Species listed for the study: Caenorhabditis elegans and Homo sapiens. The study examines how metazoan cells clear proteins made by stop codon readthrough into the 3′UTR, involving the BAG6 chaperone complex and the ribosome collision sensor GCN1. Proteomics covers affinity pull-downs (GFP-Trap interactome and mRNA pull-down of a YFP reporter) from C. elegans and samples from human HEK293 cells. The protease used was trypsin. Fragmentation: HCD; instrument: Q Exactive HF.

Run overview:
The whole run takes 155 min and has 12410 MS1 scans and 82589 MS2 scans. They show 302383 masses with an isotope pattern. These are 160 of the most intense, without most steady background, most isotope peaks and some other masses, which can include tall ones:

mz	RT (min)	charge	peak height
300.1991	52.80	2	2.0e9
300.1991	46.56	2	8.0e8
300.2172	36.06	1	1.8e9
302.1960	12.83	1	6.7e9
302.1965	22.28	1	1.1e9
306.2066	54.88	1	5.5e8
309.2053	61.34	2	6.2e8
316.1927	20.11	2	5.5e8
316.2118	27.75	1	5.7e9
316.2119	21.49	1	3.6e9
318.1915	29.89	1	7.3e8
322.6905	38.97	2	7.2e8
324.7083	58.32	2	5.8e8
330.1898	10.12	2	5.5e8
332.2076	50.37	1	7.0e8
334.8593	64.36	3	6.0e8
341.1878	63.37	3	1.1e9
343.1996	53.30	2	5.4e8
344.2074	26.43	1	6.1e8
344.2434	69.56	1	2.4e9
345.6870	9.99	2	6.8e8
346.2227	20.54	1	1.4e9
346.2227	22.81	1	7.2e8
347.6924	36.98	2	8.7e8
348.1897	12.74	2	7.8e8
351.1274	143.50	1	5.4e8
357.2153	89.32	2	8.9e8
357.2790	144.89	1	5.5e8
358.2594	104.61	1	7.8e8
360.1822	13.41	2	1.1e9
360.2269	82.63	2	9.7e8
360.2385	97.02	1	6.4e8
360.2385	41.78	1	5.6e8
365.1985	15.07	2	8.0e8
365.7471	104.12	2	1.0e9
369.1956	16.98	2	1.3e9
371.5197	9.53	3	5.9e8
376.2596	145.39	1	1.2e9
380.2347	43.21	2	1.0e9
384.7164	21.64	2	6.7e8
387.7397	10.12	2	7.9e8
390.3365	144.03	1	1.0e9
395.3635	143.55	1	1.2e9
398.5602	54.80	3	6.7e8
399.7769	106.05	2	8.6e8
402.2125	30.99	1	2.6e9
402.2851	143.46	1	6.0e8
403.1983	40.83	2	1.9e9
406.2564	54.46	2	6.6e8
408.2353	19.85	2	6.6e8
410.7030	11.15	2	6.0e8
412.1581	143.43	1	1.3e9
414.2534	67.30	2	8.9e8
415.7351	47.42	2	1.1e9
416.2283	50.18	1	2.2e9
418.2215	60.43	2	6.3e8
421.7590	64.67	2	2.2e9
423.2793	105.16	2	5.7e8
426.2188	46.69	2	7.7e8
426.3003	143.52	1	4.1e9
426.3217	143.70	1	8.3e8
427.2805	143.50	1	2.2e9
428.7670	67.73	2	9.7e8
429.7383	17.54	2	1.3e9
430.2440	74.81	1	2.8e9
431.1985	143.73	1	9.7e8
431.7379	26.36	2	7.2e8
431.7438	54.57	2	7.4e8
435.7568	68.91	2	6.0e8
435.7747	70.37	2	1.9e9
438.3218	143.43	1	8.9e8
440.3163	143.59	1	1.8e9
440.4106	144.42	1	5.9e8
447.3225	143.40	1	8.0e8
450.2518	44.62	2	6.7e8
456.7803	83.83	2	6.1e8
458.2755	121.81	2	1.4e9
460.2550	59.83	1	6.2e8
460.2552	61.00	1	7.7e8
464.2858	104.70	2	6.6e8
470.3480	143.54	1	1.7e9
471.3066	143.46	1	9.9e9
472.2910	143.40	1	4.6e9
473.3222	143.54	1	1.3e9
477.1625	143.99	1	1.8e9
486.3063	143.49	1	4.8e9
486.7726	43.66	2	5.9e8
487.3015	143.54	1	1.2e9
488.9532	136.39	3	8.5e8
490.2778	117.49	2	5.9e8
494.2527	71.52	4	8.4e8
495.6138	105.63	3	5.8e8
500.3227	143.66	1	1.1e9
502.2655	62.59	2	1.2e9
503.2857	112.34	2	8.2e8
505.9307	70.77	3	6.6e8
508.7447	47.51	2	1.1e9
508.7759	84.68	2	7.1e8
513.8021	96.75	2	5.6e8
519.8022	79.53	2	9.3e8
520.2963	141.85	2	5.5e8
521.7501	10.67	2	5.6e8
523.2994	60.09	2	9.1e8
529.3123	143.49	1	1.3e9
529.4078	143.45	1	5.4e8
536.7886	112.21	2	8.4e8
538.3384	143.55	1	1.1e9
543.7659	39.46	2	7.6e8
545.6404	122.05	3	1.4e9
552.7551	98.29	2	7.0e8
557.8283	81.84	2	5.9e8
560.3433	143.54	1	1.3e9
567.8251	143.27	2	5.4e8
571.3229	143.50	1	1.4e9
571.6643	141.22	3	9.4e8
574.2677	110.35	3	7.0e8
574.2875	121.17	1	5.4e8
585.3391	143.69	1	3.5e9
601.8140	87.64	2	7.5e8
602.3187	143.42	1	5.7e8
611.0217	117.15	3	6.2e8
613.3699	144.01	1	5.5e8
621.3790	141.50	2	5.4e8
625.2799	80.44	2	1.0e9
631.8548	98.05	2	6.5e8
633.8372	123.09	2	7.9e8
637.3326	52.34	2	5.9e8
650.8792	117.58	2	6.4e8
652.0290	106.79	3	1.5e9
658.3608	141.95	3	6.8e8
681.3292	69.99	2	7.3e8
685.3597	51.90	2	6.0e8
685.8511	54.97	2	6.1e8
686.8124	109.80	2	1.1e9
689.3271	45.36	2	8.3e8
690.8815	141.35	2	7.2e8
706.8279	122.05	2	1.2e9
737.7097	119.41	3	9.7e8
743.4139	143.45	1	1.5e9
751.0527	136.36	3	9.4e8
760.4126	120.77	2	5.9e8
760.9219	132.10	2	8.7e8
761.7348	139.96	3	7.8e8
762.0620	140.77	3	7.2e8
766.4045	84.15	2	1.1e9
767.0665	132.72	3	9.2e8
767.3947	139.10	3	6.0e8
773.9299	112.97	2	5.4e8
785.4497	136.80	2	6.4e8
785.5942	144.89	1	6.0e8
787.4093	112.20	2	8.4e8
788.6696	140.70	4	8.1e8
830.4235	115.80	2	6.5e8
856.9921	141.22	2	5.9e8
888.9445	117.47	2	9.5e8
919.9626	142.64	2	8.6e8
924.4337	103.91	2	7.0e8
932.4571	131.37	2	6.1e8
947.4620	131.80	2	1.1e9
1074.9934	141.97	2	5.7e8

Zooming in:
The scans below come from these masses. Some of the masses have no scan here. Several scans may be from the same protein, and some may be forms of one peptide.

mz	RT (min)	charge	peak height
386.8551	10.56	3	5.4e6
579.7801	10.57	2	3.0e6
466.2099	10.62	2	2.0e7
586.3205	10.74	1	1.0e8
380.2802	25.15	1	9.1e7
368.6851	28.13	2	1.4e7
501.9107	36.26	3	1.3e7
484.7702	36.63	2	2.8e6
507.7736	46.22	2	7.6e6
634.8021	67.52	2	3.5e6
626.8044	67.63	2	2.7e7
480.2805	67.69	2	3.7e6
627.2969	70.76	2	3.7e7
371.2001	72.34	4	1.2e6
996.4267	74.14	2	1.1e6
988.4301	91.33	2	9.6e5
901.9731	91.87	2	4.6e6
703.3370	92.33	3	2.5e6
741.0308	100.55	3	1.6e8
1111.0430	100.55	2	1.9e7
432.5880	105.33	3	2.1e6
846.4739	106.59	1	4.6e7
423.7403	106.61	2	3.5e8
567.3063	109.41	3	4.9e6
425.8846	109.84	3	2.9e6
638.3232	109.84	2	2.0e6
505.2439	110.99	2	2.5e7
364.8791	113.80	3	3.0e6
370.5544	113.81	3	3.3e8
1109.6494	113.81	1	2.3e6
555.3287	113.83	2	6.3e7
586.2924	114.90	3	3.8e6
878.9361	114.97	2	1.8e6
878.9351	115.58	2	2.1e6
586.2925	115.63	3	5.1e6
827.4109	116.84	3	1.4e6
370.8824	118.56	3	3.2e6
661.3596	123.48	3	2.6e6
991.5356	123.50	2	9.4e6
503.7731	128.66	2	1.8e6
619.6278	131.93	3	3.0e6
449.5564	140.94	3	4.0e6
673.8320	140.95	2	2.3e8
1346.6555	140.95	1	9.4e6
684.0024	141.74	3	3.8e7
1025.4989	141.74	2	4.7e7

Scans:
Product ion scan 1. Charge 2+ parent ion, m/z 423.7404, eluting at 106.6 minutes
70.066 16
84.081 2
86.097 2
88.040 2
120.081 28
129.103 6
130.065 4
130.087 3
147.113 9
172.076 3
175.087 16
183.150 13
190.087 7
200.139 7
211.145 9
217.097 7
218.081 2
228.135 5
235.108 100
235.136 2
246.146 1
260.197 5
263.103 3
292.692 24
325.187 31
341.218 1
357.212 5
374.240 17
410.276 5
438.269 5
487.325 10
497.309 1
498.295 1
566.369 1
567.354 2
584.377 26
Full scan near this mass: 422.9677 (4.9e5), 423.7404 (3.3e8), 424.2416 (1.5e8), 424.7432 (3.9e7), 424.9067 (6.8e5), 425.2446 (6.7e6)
Peptide call: DFPINLK
Confidence in the match: probable
Protein: Serine carboxypeptidase ctsa-1.1 (ctsa-1.1, P52717)
Peaks accounted for: immonium P at 70.07, immonium K-NH3 at 84.08, immonium L/I at 86.10, a1 at 88.04, immonium F at 120.08, y1-H2O at 129.10, y1-NH3 at 130.09, y1 at 147.11, int(PI-CO) at 183.15, int(IN-CO) at 200.14, int(PI) at 211.15, int(IN) at 228.14, a2 at 235.11, y2 at 260.20, b2 at 263.10, y5++ at 292.69, int(PIN) at 325.19, int(INL) at 341.22, y3-NH3 at 357.21, y3 at 374.24, int(PINL) at 438.27, y4 at 487.33, y5-NH3 at 567.35, y5 at 584.38

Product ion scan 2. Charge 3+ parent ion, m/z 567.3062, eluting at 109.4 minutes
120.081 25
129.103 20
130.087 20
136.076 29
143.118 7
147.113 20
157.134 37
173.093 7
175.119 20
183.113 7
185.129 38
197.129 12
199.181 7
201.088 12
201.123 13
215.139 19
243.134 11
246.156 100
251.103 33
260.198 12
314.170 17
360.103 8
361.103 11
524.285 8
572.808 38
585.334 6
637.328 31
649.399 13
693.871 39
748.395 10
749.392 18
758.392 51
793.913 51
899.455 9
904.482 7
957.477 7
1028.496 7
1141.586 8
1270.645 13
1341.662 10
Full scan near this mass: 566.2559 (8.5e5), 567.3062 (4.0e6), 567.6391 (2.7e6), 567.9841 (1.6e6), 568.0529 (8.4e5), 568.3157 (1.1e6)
Peptide call: IAELEGLLQSERDAR
Confidence in the match: confident
Protein: CCAAT/enhancer-binding protein homolog 1 (cebp-1, Q18909)
Peaks accounted for: a2 at 157.13, int(AE-CO) at 173.09, y1 at 175.12, b2 at 185.13, int(AE) at 201.09, int(EL-CO) at 215.14, int(EL) at 243.13, y2 at 246.16, b3 at 314.17, y10++ at 572.81, y11++ at 637.33, y12++ at 693.87, y13-H2O++ at 749.39, y13++ at 758.39, y14++ at 793.91, y8-NH3 at 957.48

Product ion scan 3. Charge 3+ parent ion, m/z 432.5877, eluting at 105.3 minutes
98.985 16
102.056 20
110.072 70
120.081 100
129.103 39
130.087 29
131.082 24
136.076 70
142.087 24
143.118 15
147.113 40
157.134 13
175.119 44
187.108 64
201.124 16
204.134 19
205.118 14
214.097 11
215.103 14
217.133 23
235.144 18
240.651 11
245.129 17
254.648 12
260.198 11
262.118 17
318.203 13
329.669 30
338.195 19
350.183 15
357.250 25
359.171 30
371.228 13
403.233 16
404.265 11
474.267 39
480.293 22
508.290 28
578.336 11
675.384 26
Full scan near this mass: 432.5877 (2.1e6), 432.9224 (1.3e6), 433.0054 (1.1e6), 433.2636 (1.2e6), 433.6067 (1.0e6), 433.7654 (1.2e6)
Peptide call: K[+58.0055]AIHIPFNLGK
Confidence in the match: likely
Protein: Serine carboxypeptidase ctsa-1.1 (ctsa-1.1, P52717), if the peptide is right
Peaks accounted for: immonium H at 110.07, immonium F at 120.08, y1-H2O at 129.10, y1-NH3 at 130.09, y1 at 147.11, y2-NH3 at 187.11, y2 at 204.13, int(PF-CO) at 217.13, int(PF) at 245.13, b4++ at 254.65, int(FN) at 262.12, y6++ at 338.20, int(PFN) at 359.17, b3 at 371.23, a4 at 480.29, b4 at 508.29, y5 at 578.34, y6 at 675.38

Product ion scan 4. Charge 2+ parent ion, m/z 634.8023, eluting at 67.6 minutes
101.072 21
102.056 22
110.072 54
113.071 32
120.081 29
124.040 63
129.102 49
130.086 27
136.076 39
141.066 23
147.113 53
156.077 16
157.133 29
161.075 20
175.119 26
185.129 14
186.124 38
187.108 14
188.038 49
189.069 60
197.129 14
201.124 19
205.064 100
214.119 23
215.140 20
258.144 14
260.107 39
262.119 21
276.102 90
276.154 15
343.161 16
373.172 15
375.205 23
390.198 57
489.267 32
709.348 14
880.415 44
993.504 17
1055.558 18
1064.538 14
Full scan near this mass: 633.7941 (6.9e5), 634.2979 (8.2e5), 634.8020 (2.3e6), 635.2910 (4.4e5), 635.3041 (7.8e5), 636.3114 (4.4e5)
Peptide call: GM[+15.9949]ALGNGYVNEK
Confidence in the match: confident
Protein: Serine carboxypeptidase ctsa-1.1 (ctsa-1.1, P52717)
Peaks accounted for: immonium E at 102.06, y1-H2O at 129.10, y1-NH3 at 130.09, immonium Y at 136.08, b2-CH4SO at 141.07, y1 at 147.11, int(AL-CO) at 157.13, int(AL) at 185.13, int(VN-CO) at 186.12, b2 at 205.06, int(VN) at 214.12, y2-H2O at 258.14, b3 at 276.10, y2 at 276.15, int(VNE) at 343.16, y3-NH3 at 373.17, y3 at 390.20, y4 at 489.27, y6 at 709.35, y8 at 880.42, y9 at 993.50, y10 at 1064.54

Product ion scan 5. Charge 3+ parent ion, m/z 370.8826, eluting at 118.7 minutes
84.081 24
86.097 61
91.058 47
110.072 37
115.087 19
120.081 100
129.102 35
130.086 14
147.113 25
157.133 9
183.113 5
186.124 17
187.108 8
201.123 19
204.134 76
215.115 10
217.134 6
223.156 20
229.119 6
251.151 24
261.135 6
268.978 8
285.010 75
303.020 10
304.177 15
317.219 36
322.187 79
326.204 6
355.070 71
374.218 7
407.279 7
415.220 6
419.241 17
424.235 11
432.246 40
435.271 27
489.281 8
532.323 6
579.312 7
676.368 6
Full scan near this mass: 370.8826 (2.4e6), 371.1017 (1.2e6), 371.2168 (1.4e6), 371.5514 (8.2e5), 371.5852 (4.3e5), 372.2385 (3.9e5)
Peptide call: AIHIPFN[+0.9840]LGK
Confidence in the match: confident
Protein: Serine carboxypeptidase ctsa-1.1 (ctsa-1.1, P52717)
Peaks accounted for: immonium K-NH3 at 84.08, immonium L/I at 86.10, immonium H at 110.07, immonium F at 120.08, y1-H2O at 129.10, y1-NH3 at 130.09, y1 at 147.11, a2 at 157.13, y2-H2O at 186.12, y2-NH3 at 187.11, int(N[+0.9840]L-CO) at 201.12, y2 at 204.13, int(IH-CO) at 223.16, int(N[+0.9840]L) at 229.12, int(IH) at 251.15, b3-H2O at 304.18, y3 at 317.22, b3 at 322.19, a4 at 407.28, y4-NH3 at 415.22, y4 at 432.25, b4 at 435.27, b5 at 532.32, y5 at 579.31, y6 at 676.37

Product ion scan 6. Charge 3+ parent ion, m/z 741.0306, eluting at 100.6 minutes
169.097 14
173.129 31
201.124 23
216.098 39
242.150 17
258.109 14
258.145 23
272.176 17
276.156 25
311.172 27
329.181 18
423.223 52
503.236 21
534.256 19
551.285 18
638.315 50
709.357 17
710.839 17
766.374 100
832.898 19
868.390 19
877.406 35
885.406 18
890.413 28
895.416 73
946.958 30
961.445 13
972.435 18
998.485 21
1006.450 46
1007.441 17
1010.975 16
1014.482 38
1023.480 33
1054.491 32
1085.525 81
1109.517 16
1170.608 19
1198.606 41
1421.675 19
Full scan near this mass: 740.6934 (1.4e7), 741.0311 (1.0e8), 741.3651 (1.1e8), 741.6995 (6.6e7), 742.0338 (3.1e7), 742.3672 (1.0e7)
Peptide call: LSQLDDRADALQEGASQFEK
Confidence in the match: confident
Protein: Synaptobrevin-1 (snb-1, O02495)
Peaks accounted for: a2 at 173.13, b2 at 201.12, int(SQ) at 216.10, int(QL) at 242.15, int(QE) at 258.11, y2-H2O at 258.15, y2 at 276.16, b3-H2O at 311.17, b3 at 329.18, y3 at 423.22, y9-H2O++ at 503.24, y4-NH3 at 534.26, y4 at 551.29, y5 at 638.32, y6 at 709.36, y7 at 766.37, y15++ at 832.90, y8-H2O at 877.41, y16++ at 890.41, y8 at 895.42, y17++ at 946.96, y9-NH3 at 1006.45, y18++ at 1010.98, b9 at 1014.48, y9 at 1023.48, y19++ at 1054.49, b10 at 1085.53, a11 at 1170.61, b11 at 1198.61

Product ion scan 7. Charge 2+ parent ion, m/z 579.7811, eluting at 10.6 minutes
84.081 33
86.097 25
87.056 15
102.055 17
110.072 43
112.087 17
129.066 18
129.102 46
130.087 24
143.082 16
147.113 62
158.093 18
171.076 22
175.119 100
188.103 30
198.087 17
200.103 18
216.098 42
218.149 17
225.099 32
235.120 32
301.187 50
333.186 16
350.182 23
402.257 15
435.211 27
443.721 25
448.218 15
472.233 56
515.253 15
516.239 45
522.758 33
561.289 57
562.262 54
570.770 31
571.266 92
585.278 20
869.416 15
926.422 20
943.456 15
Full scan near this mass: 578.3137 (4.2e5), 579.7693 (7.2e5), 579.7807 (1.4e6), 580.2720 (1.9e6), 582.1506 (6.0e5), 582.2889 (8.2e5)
Peptide call: NTGPEEERAR
Confidence in the match: confident
Protein: Ribonucleoside-diphosphate reductase large subunit (rnr-1, Q03604)
Peaks accounted for: a1 at 87.06, immonium E at 102.06, immonium R-NH3 at 112.09, y1-NH3 at 158.09, y1 at 175.12, a2 at 188.10, b2-H2O at 198.09, b2 at 216.10, y3 at 402.26, y7-NH3++ at 435.21, y7++ at 443.72, y8++ at 472.23, y9++ at 522.76, parent-H2O++ at 570.77, parent-NH3++ at 571.27, y7-NH3 at 869.42, y8-NH3 at 926.42, y8 at 943.46

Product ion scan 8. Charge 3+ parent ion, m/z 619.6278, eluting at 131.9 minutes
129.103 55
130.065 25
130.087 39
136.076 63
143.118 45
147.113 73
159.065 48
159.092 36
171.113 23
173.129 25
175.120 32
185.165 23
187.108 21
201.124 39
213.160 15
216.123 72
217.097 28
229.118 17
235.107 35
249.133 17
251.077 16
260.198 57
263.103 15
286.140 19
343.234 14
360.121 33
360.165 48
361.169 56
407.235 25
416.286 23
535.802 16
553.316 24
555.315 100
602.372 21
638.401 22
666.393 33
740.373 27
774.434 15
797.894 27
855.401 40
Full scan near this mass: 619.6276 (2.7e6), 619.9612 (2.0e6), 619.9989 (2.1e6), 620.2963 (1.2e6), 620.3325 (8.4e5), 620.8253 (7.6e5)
Peptide call: FDDERFGMEQWGVLK
Confidence in the match: confident
Protein: Probable glutathione S-transferase gst-36 (gst-36, Q09607)
Peaks accounted for: y1-H2O at 129.10, y1-NH3 at 130.09, y1 at 147.11, immonium W at 159.09, a2 at 235.11, y2 at 260.20, b2 at 263.10, b3-H2O at 360.12, y4 at 416.29, y5 at 602.37, y12++ at 740.37, y13++ at 797.89, y14++ at 855.40

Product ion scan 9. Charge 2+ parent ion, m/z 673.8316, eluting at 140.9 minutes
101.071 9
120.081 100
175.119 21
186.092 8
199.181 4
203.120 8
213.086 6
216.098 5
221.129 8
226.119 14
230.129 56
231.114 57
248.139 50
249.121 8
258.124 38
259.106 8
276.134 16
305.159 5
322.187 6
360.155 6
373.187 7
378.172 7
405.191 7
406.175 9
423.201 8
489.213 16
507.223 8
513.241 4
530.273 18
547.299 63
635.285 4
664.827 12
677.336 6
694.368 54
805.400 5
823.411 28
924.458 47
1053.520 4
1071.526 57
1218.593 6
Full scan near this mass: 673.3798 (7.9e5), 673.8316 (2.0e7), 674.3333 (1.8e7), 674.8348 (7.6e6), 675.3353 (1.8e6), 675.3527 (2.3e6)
Peptide call: QFFTEFPQFR
Confidence in the match: confident
Protein: Serine carboxypeptidase ctsa-1.1 (ctsa-1.1, P52717)
Peaks accounted for: a1 at 101.07, immonium F at 120.08, y1 at 175.12, int(FT-CO) at 221.13, int(PQ) at 226.12, int(FT-H2O) at 231.11, a2 at 248.14, int(FT) at 249.12, b2-H2O at 258.12, b2-NH3 at 259.11, b2 at 276.13, y2-NH3 at 305.16, y2 at 322.19, int(FPQ) at 373.19, b3-H2O at 405.19, b3-NH3 at 406.18, b3 at 423.20, b4-NH3 at 507.22, y4-NH3 at 530.27, y4 at 547.30, b5-H2O at 635.29, parent-H2O++ at 664.83, y5-NH3 at 677.34, y5 at 694.37, y6-H2O at 805.40, y6 at 823.41, y7 at 924.46, y8-H2O at 1053.52, y8 at 1071.53, y9 at 1218.59

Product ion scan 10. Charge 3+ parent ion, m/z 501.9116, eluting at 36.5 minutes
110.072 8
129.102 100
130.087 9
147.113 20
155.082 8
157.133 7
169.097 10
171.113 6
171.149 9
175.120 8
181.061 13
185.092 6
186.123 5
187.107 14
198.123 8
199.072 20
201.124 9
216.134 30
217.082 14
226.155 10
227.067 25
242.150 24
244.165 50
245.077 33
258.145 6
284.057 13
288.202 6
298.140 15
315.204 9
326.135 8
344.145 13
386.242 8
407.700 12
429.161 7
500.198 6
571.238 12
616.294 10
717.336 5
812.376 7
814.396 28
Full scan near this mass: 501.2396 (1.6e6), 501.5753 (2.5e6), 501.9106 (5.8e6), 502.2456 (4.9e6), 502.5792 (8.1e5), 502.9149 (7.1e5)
Peptide call: no confident match

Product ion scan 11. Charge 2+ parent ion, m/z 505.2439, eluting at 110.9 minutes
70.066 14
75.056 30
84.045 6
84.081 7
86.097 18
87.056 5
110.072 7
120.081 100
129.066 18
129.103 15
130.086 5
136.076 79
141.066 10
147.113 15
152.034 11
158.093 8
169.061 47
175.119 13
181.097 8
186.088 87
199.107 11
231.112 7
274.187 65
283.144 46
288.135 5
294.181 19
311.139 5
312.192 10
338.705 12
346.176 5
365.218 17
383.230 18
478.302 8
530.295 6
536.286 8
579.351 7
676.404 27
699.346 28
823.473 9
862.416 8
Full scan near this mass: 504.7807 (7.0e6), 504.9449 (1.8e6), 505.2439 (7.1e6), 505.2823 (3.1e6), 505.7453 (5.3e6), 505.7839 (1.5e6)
Peptide call: FYYFDVR
Confidence in the match: confident
Protein: Probable glutathione S-transferase gst-36 (gst-36, Q09607)
Peaks accounted for: immonium F at 120.08, immonium Y at 136.08, y1-NH3 at 158.09, y1 at 175.12, y2 at 274.19, a2 at 283.14, b2 at 311.14, y4 at 536.29, y5 at 699.35, y6 at 862.42

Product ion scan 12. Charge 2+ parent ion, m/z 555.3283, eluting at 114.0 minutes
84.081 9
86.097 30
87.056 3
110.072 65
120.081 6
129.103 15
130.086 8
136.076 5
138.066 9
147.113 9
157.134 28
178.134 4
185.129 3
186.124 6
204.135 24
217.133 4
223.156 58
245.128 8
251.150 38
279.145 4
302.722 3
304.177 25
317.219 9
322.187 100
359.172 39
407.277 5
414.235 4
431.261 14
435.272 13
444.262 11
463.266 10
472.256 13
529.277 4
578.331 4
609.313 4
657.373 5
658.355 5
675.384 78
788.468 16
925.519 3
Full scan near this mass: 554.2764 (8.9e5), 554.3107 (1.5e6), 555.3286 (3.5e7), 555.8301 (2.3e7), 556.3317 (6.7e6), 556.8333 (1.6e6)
Relative to scan 5, the neutral mass is about 0.98 Da lighter. The peaks in common include that scan's b3, b4, y1, y2 and y3. Shifted by that mass: that scan's y4 to 431.26, y5 to 578.33, y6 to 675.38.
Peptide call: AIHIPFNLGK
Confidence in the match: confident
Protein: Serine carboxypeptidase ctsa-1.1 (ctsa-1.1, P52717)
Peaks accounted for: immonium K-NH3 at 84.08, immonium L/I at 86.10, immonium N at 87.06, immonium H at 110.07, immonium F at 120.08, y1-H2O at 129.10, y1-NH3 at 130.09, y1 at 147.11, a2 at 157.13, b2 at 185.13, y2-H2O at 186.12, y2 at 204.14, int(PF-CO) at 217.13, int(IH-CO) at 223.16, int(PF) at 245.13, int(IH) at 251.15, b3-H2O at 304.18, y3 at 317.22, b3 at 322.19, int(PFN) at 359.17, a4 at 407.28, y4-NH3 at 414.24, y4 at 431.26, b4 at 435.27, y8++ at 463.27, int(IPFN) at 472.26, int(PFNLG) at 529.28, y5 at 578.33, y6-NH3 at 658.36, y6 at 675.38, y7 at 788.47, y8 at 925.52

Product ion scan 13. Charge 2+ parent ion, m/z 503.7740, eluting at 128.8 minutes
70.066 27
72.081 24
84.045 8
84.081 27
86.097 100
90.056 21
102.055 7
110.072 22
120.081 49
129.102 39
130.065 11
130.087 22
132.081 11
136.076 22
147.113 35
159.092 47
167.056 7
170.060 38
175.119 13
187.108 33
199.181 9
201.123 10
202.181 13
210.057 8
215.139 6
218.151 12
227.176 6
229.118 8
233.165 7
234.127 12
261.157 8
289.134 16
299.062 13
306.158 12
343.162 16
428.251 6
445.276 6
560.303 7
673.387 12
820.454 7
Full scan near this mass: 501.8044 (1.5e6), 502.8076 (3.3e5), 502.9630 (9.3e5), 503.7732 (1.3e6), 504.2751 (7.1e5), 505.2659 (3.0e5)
Peptide call: WFLDNIAK
Confidence in the match: confident
Protein: Probable N-acetylgalactosaminyltransferase 9 (gly-9, Q9U2C4)
Peaks accounted for: immonium K-NH3 at 84.08, immonium L/I at 86.10, immonium F at 120.08, y1-H2O at 129.10, y1-NH3 at 130.09, y1 at 147.11, immonium W at 159.09, y2-NH3 at 201.12, y2 at 218.15, int(LD) at 229.12, int(FL-CO) at 233.17, int(FL) at 261.16, a2 at 306.16, int(LDN) at 343.16, y4-NH3 at 428.25, y4 at 445.28, y5 at 560.30, y6 at 673.39, y7 at 820.45

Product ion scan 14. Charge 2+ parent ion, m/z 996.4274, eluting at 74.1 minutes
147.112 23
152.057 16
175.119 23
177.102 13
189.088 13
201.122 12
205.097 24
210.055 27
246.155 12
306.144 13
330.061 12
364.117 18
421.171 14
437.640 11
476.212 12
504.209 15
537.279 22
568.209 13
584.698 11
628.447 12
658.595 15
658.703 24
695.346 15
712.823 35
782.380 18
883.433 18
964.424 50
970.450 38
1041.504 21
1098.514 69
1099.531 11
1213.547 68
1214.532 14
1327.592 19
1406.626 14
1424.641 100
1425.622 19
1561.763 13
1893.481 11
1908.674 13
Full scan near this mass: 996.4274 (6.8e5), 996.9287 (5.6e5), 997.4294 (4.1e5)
Peptide call: GFTDM[+15.9949]PNN[+0.9840]GASTSSAGSFAR
Confidence in the match: confident
Protein: CCAAT/enhancer-binding protein homolog 1 (cebp-1, Q18909)
Peaks accounted for: y1 at 175.12, a2 at 177.10, int(ST) at 189.09, b2 at 205.10, y2 at 246.16, b3 at 306.14, int(TDM[+15.9949]) at 364.12, b4 at 421.17, b5-CH4SO at 504.21, y5 at 537.28, b5 at 568.21, y7 at 695.35, y15++ at 712.82, y8 at 782.38, y9 at 883.43, parent-CH4SO++ at 964.42, y10 at 970.45, y11 at 1041.50, y12 at 1098.51, y13 at 1213.55, y14 at 1327.59, y15-H2O at 1406.63, y15 at 1424.64

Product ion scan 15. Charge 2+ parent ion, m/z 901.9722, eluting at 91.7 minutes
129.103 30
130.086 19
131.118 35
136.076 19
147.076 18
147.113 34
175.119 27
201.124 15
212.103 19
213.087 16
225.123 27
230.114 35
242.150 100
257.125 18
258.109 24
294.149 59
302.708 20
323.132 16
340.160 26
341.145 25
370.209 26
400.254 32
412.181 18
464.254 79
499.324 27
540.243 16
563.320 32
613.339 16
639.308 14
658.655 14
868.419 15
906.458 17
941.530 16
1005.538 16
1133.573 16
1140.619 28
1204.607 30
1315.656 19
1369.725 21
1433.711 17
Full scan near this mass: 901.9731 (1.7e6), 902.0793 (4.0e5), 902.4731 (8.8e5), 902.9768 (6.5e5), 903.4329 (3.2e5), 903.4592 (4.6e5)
Peptide call: LQQTQAQVDEVVGIM[+15.9949]K
Confidence in the match: confident
Protein: Synaptobrevin-1 (snb-1, O02495)
Peaks accounted for: y1-H2O at 129.10, y1-NH3 at 130.09, y1 at 147.11, int(QT-H2O) at 212.10, b2-NH3 at 225.12, int(QT) at 230.11, b2 at 242.15, int(QQ) at 257.13, y2 at 294.15, b3 at 370.21, y4-CH4SO at 400.25, y4 at 464.25, y5-CH4SO at 499.32, y5 at 563.32, y8 at 906.46, y9-CH4SO at 941.53, y9 at 1005.54, y10 at 1133.57, y11-CH4SO at 1140.62, y11 at 1204.61, y12-NH3 at 1315.66, y13-CH4SO at 1369.73, y13 at 1433.71

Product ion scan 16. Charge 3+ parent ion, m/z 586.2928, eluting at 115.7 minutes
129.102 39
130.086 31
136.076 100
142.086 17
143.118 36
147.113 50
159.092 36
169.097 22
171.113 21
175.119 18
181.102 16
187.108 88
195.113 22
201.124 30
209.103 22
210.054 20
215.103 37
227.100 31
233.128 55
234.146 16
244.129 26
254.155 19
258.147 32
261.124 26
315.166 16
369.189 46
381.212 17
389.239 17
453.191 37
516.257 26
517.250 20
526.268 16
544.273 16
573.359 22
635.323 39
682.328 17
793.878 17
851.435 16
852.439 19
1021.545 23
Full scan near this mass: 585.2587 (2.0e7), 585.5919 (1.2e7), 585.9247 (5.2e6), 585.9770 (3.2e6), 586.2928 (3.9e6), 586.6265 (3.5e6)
Peptide call: HAPM[+15.9949]ISDETWAIIEK
Confidence in the match: probable
Protein: Ribonucleoside-diphosphate reductase large subunit (rnr-1, Q03604)
Peaks accounted for: y1-H2O at 129.10, y1-NH3 at 130.09, y1 at 147.11, immonium W at 159.09, b2 at 209.10, b4++ at 227.10, y2-H2O at 258.15, y3 at 389.24, b4 at 453.19, y9-NH3++ at 544.27, y5 at 573.36

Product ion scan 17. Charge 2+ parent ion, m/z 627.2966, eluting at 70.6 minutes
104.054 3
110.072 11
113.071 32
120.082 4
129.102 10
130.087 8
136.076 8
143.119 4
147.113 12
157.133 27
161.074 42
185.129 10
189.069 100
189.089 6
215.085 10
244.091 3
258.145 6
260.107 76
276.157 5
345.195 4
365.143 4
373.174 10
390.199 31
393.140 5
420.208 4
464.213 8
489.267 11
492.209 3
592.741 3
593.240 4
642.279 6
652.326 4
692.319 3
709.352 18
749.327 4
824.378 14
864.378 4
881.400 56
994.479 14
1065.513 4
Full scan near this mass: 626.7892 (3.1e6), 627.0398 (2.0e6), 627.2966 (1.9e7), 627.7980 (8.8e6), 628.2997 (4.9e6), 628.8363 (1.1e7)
Relative to scan 4, the neutral mass is about 15.01 Da lighter. The peaks in common include scan 4's y1, y2, y3, y4 and y6.
Peptide call: GMALGN[+0.9840]GYVNEK
Confidence in the match: confident
Protein: Serine carboxypeptidase ctsa-1.1 (ctsa-1.1, P52717)
Peaks accounted for: immonium M at 104.05, y1-H2O at 129.10, y1-NH3 at 130.09, immonium Y at 136.08, y1 at 147.11, int(AL-CO) at 157.13, a2 at 161.07, int(AL) at 185.13, b2 at 189.07, int(NE) at 244.09, y2-H2O at 258.15, b3 at 260.11, y2 at 276.16, y3-NH3 at 373.17, y3 at 390.20, int(GN[+0.9840]GY) at 393.14, y4 at 489.27, y5 at 652.33, y6-NH3 at 692.32, y6 at 709.35, y7 at 824.38, y8 at 881.40, y9 at 994.48, y10 at 1065.51

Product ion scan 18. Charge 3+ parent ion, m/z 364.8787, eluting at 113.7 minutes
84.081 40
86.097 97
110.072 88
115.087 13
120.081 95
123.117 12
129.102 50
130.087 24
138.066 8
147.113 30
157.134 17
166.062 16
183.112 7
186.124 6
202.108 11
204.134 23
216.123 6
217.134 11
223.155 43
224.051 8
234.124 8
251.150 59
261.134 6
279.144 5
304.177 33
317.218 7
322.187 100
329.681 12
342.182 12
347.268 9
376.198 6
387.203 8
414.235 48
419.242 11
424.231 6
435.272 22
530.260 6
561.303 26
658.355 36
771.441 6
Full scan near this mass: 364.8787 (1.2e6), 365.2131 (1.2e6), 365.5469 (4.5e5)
Against scan 12, this peptide measures about 17.03 Da lighter. Recurring here: that scan's b3, b4, y1, y2 and y3. Shifted by that mass: scan 12's y4 to 414.24, y5 to 561.30, y6 to 658.36, y7 to 771.44.
Peptide call: AIHIPFN[-17.0265]LGK
Confidence in the match: likely
Protein: Serine carboxypeptidase ctsa-1.1 (ctsa-1.1, P52717), if the peptide is right
Peaks accounted for: immonium K-NH3 at 84.08, immonium L/I at 86.10, immonium H at 110.07, immonium F at 120.08, y1-H2O at 129.10, y1-NH3 at 130.09, y1 at 147.11, a2 at 157.13, y2-H2O at 186.12, y2 at 204.13, int(IH-CO) at 223.16, int(IH) at 251.15, b3-H2O at 304.18, y3 at 317.22, b3 at 322.19, y6++ at 329.68, y4 at 414.24, b4 at 435.27, y5 at 561.30, y6 at 658.36, y7 at 771.44

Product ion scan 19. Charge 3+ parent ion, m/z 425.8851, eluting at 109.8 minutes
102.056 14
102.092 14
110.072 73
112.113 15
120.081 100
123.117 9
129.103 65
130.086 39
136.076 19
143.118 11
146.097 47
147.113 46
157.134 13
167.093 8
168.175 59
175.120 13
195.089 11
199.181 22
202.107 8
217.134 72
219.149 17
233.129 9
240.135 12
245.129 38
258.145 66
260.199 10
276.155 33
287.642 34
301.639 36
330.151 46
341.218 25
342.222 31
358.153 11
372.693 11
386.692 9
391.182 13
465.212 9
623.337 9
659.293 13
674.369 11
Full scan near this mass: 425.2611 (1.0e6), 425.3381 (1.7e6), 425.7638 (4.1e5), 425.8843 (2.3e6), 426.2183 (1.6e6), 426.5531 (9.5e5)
Peptide call: [+26.0157]-FAYGHGLIDEK
Confidence in the match: probable
Protein: Serine carboxypeptidase ctsa-1.1 (ctsa-1.1, P52717)
Peaks accounted for: immonium E at 102.06, immonium H at 110.07, immonium F at 120.08, y1-H2O at 129.10, y1-NH3 at 130.09, immonium Y at 136.08, a1 at 146.10, y1 at 147.11, int(GH-CO) at 167.09, int(GH) at 195.09, a2 at 217.13, b2 at 245.13, y2-H2O at 258.15, y2 at 276.16, b5++ at 301.64, b6++ at 330.15, int(YGH) at 358.15, b7++ at 386.69, y3 at 391.18, b4 at 465.21, b6 at 659.29, y6 at 674.37

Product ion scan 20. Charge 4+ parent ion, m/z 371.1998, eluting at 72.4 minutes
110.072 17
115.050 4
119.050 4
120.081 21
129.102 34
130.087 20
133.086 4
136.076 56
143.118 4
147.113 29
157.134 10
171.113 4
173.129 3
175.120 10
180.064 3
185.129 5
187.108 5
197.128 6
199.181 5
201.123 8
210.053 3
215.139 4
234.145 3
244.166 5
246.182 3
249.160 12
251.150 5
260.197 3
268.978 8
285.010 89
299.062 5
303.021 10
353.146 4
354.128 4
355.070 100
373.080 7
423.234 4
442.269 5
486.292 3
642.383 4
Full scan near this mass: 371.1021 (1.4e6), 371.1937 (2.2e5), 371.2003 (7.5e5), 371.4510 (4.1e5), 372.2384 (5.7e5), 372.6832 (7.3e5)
Peptide call: no reliable match

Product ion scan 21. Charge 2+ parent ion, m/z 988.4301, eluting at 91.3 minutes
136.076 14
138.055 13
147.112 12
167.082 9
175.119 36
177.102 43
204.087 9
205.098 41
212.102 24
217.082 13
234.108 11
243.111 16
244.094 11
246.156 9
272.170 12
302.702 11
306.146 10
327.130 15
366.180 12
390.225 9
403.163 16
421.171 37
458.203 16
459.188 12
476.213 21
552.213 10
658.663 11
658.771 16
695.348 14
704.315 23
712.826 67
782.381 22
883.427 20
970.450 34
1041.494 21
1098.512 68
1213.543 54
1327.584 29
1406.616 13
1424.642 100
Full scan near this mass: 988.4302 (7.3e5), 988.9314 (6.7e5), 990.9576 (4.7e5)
Compared with scan 14, this peptide measures about 15.99 Da lighter. Shared peaks include scan 14's y9, y10, y11, y12, y13, y14, y15 and y15++. Shifted by that mass: that scan's b5 to 552.21.
Peptide call: GFTDMPNN[+0.9840]GASTSSAGSFAR
Confidence in the match: confident
Protein: CCAAT/enhancer-binding protein homolog 1 (cebp-1, Q18909)
Peaks accounted for: y1 at 175.12, a2 at 177.10, b2 at 205.10, int(PN) at 212.10, int(TD) at 217.08, int(N[+0.9840]GA) at 244.09, y2 at 246.16, b3 at 306.15, int(PNN[+0.9840]) at 327.13, b4-H2O at 403.16, b4 at 421.17, b5 at 552.21, y7 at 695.35, y15-NH3++ at 704.32, y15++ at 712.83, y8 at 782.38, y9 at 883.43, y10 at 970.45, y11 at 1041.49, y12 at 1098.51, y13 at 1213.54, y14 at 1327.58, y15-H2O at 1406.62, y15 at 1424.64

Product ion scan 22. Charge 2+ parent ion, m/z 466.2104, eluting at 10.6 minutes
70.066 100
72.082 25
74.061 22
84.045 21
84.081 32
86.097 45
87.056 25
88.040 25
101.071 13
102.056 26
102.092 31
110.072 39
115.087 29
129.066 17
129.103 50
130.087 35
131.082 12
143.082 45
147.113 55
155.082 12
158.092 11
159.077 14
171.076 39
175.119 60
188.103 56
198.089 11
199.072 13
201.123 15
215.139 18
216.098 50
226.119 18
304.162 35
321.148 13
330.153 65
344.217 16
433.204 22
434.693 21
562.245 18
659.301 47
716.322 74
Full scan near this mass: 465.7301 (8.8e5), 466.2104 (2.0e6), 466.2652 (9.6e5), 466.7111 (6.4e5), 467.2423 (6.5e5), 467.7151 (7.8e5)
Compared with scan 7, this peptide measures about 227.14 Da lighter. Shared peaks include scan 7's b2 and y1. Moved by the same mass, divided by the ion's charge: that scan's y7++ to 330.15 (y5++ here), y8 to 716.32 (y6 here).
Peptide call: NTGPEEER
Confidence in the match: confident
Protein: Ribonucleoside-diphosphate reductase large subunit (rnr-1, Q03604)
Peaks accounted for: immonium P at 70.07, immonium T at 74.06, immonium E-H2O at 84.05, a1 at 87.06, immonium E at 102.06, int(TG-CO) at 131.08, int(GP) at 155.08, y1-NH3 at 158.09, int(TG) at 159.08, y1 at 175.12, a2 at 188.10, b2-H2O at 198.09, b2-NH3 at 199.07, b2 at 216.10, y2 at 304.16, y5-H2O++ at 321.15, y5++ at 330.15, y3 at 433.20, y4 at 562.25, y5 at 659.30, y6 at 716.32

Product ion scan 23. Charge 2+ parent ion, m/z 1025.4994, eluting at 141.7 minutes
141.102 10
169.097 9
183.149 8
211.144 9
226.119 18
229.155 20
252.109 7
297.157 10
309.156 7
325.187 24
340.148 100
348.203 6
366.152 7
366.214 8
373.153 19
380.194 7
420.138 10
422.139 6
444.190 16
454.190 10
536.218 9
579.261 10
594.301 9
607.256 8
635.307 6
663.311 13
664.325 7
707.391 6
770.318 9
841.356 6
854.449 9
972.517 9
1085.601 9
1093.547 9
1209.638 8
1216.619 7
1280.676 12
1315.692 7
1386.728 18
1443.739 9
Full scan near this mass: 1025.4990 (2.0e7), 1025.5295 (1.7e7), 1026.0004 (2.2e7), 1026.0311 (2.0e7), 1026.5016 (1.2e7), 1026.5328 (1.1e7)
Peptide call: APQM[+15.9949]YYAVQQFLNNHPL
Confidence in the match: confident
Protein: Serine carboxypeptidase ctsa-1.1 (ctsa-1.1, P52717)
Peaks accounted for: a2 at 141.10, b2 at 169.10, y2-H2O at 211.14, y2 at 229.16, b3 at 297.16, y3-H2O at 348.20, int(NNH) at 366.15, y3 at 366.21, int(PQM[+15.9949]) at 373.15, b4-CH4SO at 380.19, b4 at 444.19, int(PQM[+15.9949]Y) at 536.22, a5 at 579.26, y5 at 594.30, b5 at 607.26, y6 at 707.39, b6 at 770.32, b7 at 841.36, y7 at 854.45, y9-NH3 at 1093.55, y10 at 1209.64, y11 at 1280.68, y12 at 1443.74

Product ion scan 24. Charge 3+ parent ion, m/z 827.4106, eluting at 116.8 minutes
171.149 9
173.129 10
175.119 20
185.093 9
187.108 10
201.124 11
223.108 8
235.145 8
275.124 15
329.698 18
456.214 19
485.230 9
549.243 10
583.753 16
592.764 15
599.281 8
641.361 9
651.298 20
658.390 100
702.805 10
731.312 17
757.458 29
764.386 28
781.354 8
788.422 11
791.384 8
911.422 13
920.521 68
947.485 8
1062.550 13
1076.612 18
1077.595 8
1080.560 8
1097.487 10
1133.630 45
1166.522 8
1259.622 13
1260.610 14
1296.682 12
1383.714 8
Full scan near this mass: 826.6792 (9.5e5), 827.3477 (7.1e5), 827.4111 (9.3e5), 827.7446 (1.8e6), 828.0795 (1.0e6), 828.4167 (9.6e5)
Peptide call: HHQTFIM[+15.9949]GESYGGVYVPTLTAR
Confidence in the match: confident
Protein: Serine carboxypeptidase ctsa-1.1 (ctsa-1.1, P52717)
Peaks accounted for: y1 at 175.12, b2 at 275.12, y6++ at 329.70, b7++ at 456.21, b9++ at 549.24, b10-H2O++ at 583.75, b10++ at 592.76, y6-NH3 at 641.36, b5 at 651.30, y6 at 658.39, b12++ at 702.81, b13++ at 731.31, y7 at 757.46, b6 at 764.39, b7 at 911.42, y8 at 920.52, y10 at 1076.61, b9 at 1097.49, y11 at 1133.63, b10-H2O at 1166.52, y12 at 1296.68, y13 at 1383.71

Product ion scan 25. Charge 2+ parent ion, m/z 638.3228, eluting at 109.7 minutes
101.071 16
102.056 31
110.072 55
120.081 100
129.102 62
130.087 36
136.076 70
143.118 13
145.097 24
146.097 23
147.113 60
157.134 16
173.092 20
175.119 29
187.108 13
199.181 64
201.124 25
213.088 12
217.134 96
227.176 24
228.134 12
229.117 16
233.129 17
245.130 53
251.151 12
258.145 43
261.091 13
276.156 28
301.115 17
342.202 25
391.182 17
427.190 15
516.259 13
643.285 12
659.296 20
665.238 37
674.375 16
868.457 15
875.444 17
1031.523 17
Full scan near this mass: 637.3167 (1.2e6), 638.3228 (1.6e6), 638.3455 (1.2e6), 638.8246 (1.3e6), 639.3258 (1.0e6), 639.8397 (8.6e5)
Same neutral mass as scan 19, at another charge and at about the same time. The peaks in common include scan 19's b2, b6, y1, y2, y3 and y6.
Peptide call: [+26.0157]-FAYGHGLIDEK
Confidence in the match: probable
Protein: Serine carboxypeptidase ctsa-1.1 (ctsa-1.1, P52717)
Peaks accounted for: immonium E at 102.06, immonium H at 110.07, immonium F at 120.08, y1-H2O at 129.10, y1-NH3 at 130.09, immonium Y at 136.08, a1 at 146.10, y1 at 147.11, int(LI-CO) at 199.18, int(ID-CO) at 201.12, a2 at 217.13, int(LI) at 227.18, int(ID) at 229.12, b2 at 245.13, y2-H2O at 258.15, y2 at 276.16, int(LID) at 342.20, y3 at 391.18, y9++ at 516.26, b6 at 659.30, y6 at 674.38, y8 at 868.46, y9 at 1031.52

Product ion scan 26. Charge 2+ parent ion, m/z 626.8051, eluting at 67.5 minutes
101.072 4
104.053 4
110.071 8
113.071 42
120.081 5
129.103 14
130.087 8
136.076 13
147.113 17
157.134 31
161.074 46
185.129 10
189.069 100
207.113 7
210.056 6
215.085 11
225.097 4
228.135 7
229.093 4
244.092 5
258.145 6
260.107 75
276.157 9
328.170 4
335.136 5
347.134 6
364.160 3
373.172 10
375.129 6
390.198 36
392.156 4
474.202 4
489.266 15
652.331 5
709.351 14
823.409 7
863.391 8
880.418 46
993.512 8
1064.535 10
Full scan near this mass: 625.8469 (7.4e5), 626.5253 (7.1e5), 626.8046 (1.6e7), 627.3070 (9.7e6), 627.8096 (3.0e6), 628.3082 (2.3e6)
Against scan 17, this peptide measures about 0.98 Da lighter. Shared peaks include scan 17's b2, b3, y1, y2, y3, y4, y5 and y6. Moved by the same mass: scan 17's y8 to 880.42, y9 to 993.51, y10 to 1064.54.
Peptide call: GMALGNGYVNEK
Confidence in the match: confident
Protein: Serine carboxypeptidase ctsa-1.1 (ctsa-1.1, P52717)
Peaks accounted for: immonium M at 104.05, y1-H2O at 129.10, y1-NH3 at 130.09, immonium Y at 136.08, y1 at 147.11, int(AL-CO) at 157.13, a2 at 161.07, int(AL) at 185.13, b2 at 189.07, int(GNG) at 229.09, int(NE) at 244.09, y2-H2O at 258.15, b3 at 260.11, y2 at 276.16, int(NGY) at 335.14, y3-NH3 at 373.17, y3 at 390.20, int(GNGY) at 392.16, y4 at 489.27, y5 at 652.33, y6 at 709.35, y8 at 880.42, y9 at 993.51, y10 at 1064.54

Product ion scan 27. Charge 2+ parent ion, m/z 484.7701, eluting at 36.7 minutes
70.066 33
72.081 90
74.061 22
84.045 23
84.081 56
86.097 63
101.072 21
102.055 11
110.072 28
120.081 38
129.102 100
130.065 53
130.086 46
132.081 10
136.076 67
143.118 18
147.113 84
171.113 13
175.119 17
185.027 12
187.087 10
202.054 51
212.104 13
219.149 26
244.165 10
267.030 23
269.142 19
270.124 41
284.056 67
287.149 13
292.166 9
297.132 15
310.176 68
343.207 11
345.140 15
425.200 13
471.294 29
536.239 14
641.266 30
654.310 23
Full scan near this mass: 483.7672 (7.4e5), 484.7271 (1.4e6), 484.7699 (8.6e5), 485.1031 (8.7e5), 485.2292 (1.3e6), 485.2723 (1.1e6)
Peptide call: VFNHPNIK
Confidence in the match: probable
Protein: Probable glutathione S-transferase gst-36 (gst-36, Q09607)
Peaks accounted for: immonium P at 70.07, immonium V at 72.08, immonium K-NH3 at 84.08, immonium L/I at 86.10, immonium H at 110.07, immonium F at 120.08, y1-H2O at 129.10, y1-NH3 at 130.09, y1 at 147.11, a2 at 219.15, y4 at 471.29

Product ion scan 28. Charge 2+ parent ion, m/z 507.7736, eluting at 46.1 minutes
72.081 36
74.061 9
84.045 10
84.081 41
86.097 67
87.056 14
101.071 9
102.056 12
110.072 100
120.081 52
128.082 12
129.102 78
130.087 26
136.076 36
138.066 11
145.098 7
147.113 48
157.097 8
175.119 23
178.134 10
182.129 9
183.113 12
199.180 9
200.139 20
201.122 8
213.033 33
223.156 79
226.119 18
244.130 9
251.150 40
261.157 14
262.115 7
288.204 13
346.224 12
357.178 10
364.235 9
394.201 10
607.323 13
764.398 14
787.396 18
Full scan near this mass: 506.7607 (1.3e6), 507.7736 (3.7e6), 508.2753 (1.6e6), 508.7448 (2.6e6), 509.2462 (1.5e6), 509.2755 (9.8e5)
Peptide call: HILENFNK
Confidence in the match: confident
Protein: CCAAT/enhancer-binding protein homolog 1 (cebp-1, Q18909)
Peaks accounted for: immonium E-H2O at 84.05, immonium K-NH3 at 84.08, immonium L/I at 86.10, immonium N at 87.06, immonium E at 102.06, immonium H at 110.07, immonium F at 120.08, y1-H2O at 129.10, y1-NH3 at 130.09, y1 at 147.11, a2 at 223.16, y2-NH3 at 244.13, b2 at 251.15, y2 at 261.16, b3-H2O at 346.22, int(LEN) at 357.18, b3 at 364.24, b5 at 607.32, y6 at 764.40

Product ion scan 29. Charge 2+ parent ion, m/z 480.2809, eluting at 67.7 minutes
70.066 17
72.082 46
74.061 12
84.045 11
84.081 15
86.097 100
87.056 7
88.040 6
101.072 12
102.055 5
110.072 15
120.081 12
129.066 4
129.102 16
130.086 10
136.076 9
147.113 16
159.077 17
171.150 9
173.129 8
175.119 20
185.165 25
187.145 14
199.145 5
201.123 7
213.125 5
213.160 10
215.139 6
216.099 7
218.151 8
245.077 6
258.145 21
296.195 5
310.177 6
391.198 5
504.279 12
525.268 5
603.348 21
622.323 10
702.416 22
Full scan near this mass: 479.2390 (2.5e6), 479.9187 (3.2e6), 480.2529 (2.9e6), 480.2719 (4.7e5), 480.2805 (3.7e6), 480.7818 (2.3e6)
Peptide call: TGVVVLTDR
Confidence in the match: confident
Protein: Proteasome subunit beta (pbs-7, P90868)
Peaks accounted for: immonium V at 72.08, a1 at 74.06, immonium L/I at 86.10, immonium D at 88.04, b2 at 159.08, int(VV-CO) at 171.15, y1 at 175.12, int(VL-CO) at 185.17, int(LT-CO) at 187.15, int(VV) at 199.15, int(VL) at 213.16, int(LT) at 215.14, b3 at 258.15, y3 at 391.20, y4 at 504.28, y5 at 603.35, y6 at 702.42

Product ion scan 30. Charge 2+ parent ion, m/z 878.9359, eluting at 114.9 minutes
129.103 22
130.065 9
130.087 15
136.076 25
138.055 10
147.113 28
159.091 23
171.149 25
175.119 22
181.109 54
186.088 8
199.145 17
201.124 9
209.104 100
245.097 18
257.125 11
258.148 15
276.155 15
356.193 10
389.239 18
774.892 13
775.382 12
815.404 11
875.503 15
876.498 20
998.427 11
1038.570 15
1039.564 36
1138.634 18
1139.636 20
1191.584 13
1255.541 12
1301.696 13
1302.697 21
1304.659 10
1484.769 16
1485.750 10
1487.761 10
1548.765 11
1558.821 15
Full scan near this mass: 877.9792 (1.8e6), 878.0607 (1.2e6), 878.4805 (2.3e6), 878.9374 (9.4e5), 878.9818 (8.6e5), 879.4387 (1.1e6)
The same neutral mass as scan 16, in a different charge state. Recurring here: that scan's b2, y1 and y3.
Peptide call: HAPM[+15.9949]ISDETWAIIEK
Confidence in the match: confident
Protein: Ribonucleoside-diphosphate reductase large subunit (rnr-1, Q03604)
Peaks accounted for: y1-H2O at 129.10, y1-NH3 at 130.09, y1 at 147.11, immonium W at 159.09, a2 at 181.11, int(IS) at 201.12, b2 at 209.10, int(PM[+15.9949]) at 245.10, y2-H2O at 258.15, y2 at 276.16, y3 at 389.24, y13++ at 774.89, b9 at 998.43, y10 at 1191.58, b11 at 1255.54, y11 at 1304.66, y13-CH4SO at 1484.77, y13 at 1548.77

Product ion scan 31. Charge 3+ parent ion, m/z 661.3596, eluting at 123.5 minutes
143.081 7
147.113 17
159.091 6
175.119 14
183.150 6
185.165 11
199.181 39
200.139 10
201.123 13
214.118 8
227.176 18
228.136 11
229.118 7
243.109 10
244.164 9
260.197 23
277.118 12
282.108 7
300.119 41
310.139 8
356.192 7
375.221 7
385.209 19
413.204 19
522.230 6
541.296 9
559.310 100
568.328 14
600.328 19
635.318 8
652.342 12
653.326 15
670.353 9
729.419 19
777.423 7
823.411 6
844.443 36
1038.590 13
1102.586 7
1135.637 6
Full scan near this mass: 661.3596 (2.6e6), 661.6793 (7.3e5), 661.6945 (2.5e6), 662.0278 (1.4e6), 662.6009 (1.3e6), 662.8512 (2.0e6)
Peptide call: LIANNGSIQNIDGIPSDIK
Confidence in the match: confident
Protein: Ribonucleoside-diphosphate reductase large subunit (rnr-1, Q03604)
Peaks accounted for: y1 at 147.11, a2 at 199.18, int(NI-CO) at 200.14, int(SI) at 201.12, b2 at 227.18, int(NI) at 228.14, int(ID) at 229.12, int(QN) at 243.11, y2 at 260.20, int(PSD-H2O) at 282.11, int(PSD) at 300.12, int(IQN) at 356.19, y3 at 375.22, int(IPSD) at 413.20, y5-H2O at 541.30, y5 at 559.31, b7-H2O at 652.34, b7-NH3 at 653.33, b7 at 670.35, y7 at 729.42, y8 at 844.44

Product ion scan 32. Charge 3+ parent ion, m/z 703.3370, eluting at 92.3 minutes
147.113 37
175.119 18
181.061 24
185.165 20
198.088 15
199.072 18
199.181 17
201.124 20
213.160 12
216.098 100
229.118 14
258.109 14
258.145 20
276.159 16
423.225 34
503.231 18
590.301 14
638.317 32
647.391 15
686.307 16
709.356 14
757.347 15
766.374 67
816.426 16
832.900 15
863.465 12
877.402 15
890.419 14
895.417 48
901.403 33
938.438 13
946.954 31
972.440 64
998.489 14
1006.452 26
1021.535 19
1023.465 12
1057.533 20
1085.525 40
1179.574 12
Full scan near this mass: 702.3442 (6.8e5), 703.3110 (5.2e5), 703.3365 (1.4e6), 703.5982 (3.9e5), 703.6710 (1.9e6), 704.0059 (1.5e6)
Compared with scan 6, this peptide measures about 113.08 Da lighter. Shared peaks include that scan's y3, y5, y6, y7, y8, y15++, y16++ and y17++. Moved by the same mass: scan 6's b3 to 216.10 (b2 here), b9 to 901.40 (b8 here), b10 to 972.44 (b9 here), b11 to 1085.53 (b10 here).
Peptide call: SQLDDRADALQEGASQFEK
Confidence in the match: confident
Protein: Synaptobrevin-1 (snb-1, O02495)
Peaks accounted for: y1 at 147.11, b2-H2O at 198.09, b2-NH3 at 199.07, int(LD-CO) at 201.12, b2 at 216.10, int(LD) at 229.12, int(QE) at 258.11, y2-H2O at 258.15, y2 at 276.16, y3 at 423.23, y9-H2O++ at 503.23, y5 at 638.32, y6 at 709.36, y7 at 766.37, y15++ at 832.90, y8-H2O at 877.40, y16++ at 890.42, y8 at 895.42, b8 at 901.40, y17-NH3++ at 938.44, y17++ at 946.95, b9 at 972.44, y9-NH3 at 1006.45, a10 at 1057.53, b10 at 1085.53

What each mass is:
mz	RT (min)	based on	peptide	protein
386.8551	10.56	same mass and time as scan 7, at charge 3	NTGPEEERAR	rnr-1
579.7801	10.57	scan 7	NTGPEEERAR	rnr-1
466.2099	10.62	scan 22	NTGPEEER	rnr-1
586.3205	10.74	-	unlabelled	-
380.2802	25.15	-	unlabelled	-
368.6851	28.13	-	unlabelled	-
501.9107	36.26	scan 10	unlabelled	-
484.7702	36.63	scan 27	VFNHPNIK	gst-36
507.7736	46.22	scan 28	HILENFNK	cebp-1
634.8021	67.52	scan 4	GM[+15.9949]ALGNGYVNEK	ctsa-1.1
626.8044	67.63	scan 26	GMALGNGYVNEK	ctsa-1.1
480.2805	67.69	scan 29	TGVVVLTDR	pbs-7
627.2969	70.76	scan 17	GMALGN[+0.9840]GYVNEK	ctsa-1.1
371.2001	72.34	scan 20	unlabelled	-
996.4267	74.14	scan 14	GFTDM[+15.9949]PNN[+0.9840]GASTSSAGSFAR	cebp-1
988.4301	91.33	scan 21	GFTDMPNN[+0.9840]GASTSSAGSFAR	cebp-1
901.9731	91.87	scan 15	LQQTQAQVDEVVGIM[+15.9949]K	snb-1
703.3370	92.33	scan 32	SQLDDRADALQEGASQFEK	snb-1
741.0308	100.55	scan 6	LSQLDDRADALQEGASQFEK	snb-1
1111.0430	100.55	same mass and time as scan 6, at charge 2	LSQLDDRADALQEGASQFEK	snb-1
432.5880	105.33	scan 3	K[+58.0055]AIHIPFNLGK (uncertain)	ctsa-1.1, if the peptide is right
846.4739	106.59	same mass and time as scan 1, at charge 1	DFPINLK	ctsa-1.1
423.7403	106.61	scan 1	DFPINLK	ctsa-1.1
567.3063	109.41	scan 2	IAELEGLLQSERDAR	cebp-1
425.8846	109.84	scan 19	[+26.0157]-FAYGHGLIDEK	ctsa-1.1
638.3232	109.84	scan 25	[+26.0157]-FAYGHGLIDEK	ctsa-1.1
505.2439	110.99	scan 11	FYYFDVR	gst-36
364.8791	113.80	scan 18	AIHIPFN[-17.0265]LGK (uncertain)	ctsa-1.1, if the peptide is right
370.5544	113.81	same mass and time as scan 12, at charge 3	AIHIPFNLGK	ctsa-1.1
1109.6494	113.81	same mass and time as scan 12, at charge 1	AIHIPFNLGK	ctsa-1.1
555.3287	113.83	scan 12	AIHIPFNLGK	ctsa-1.1
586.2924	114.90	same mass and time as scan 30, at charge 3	HAPM[+15.9949]ISDETWAIIEK	rnr-1
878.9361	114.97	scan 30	HAPM[+15.9949]ISDETWAIIEK	rnr-1
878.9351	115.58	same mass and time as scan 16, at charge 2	HAPM[+15.9949]ISDETWAIIEK	rnr-1
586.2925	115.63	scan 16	HAPM[+15.9949]ISDETWAIIEK	rnr-1
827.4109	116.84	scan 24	HHQTFIM[+15.9949]GESYGGVYVPTLTAR	ctsa-1.1
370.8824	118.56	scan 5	AIHIPFN[+0.9840]LGK	ctsa-1.1
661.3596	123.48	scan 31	LIANNGSIQNIDGIPSDIK	rnr-1
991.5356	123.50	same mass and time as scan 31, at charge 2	LIANNGSIQNIDGIPSDIK	rnr-1
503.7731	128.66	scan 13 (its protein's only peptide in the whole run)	WFLDNIAK	gly-9 (rests on one peptide)
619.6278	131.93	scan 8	FDDERFGMEQWGVLK	gst-36
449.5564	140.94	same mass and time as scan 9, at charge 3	QFFTEFPQFR	ctsa-1.1
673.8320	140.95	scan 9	QFFTEFPQFR	ctsa-1.1
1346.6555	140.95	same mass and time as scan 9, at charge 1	QFFTEFPQFR	ctsa-1.1
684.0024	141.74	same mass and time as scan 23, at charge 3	APQM[+15.9949]YYAVQQFLNNHPL	ctsa-1.1
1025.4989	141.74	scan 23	APQM[+15.9949]YYAVQQFLNNHPL	ctsa-1.1

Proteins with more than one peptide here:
- Scans 1, 4, 5, 9, 12, 17, 19, 23, 24, 25 and 26: 7 peptides of Serine carboxypeptidase ctsa-1.1 (ctsa-1.1, P52717). These scans cover residues 143-174, 181-199, 208-218, 344-353 and 453-469 of its 469 residues. Scans 3 and 18 may belong here too.
- Scans 2, 14, 21 and 28: 3 peptides of CCAAT/enhancer-binding protein homolog 1 (cebp-1, Q18909). These scans cover residues 31-50, 272-286 and 312-319 of its 319 residues.
- Scans 6, 15 and 32: 3 peptides of Synaptobrevin-1 (snb-1, O02495). These scans cover residues 24-39 and 52-71 of its 109 residues.
- Scans 7, 16, 22, 30 and 31: 4 peptides of Ribonucleoside-diphosphate reductase large subunit (rnr-1, Q03604). These scans cover residues 118-132, 323-332 and 665-683 of its 788 residues.
- Scans 8, 11 and 27: 3 peptides of Probable glutathione S-transferase gst-36 (gst-36, Q09607). These scans cover residues 6-12, 29-43 and 192-199 of its 210 residues.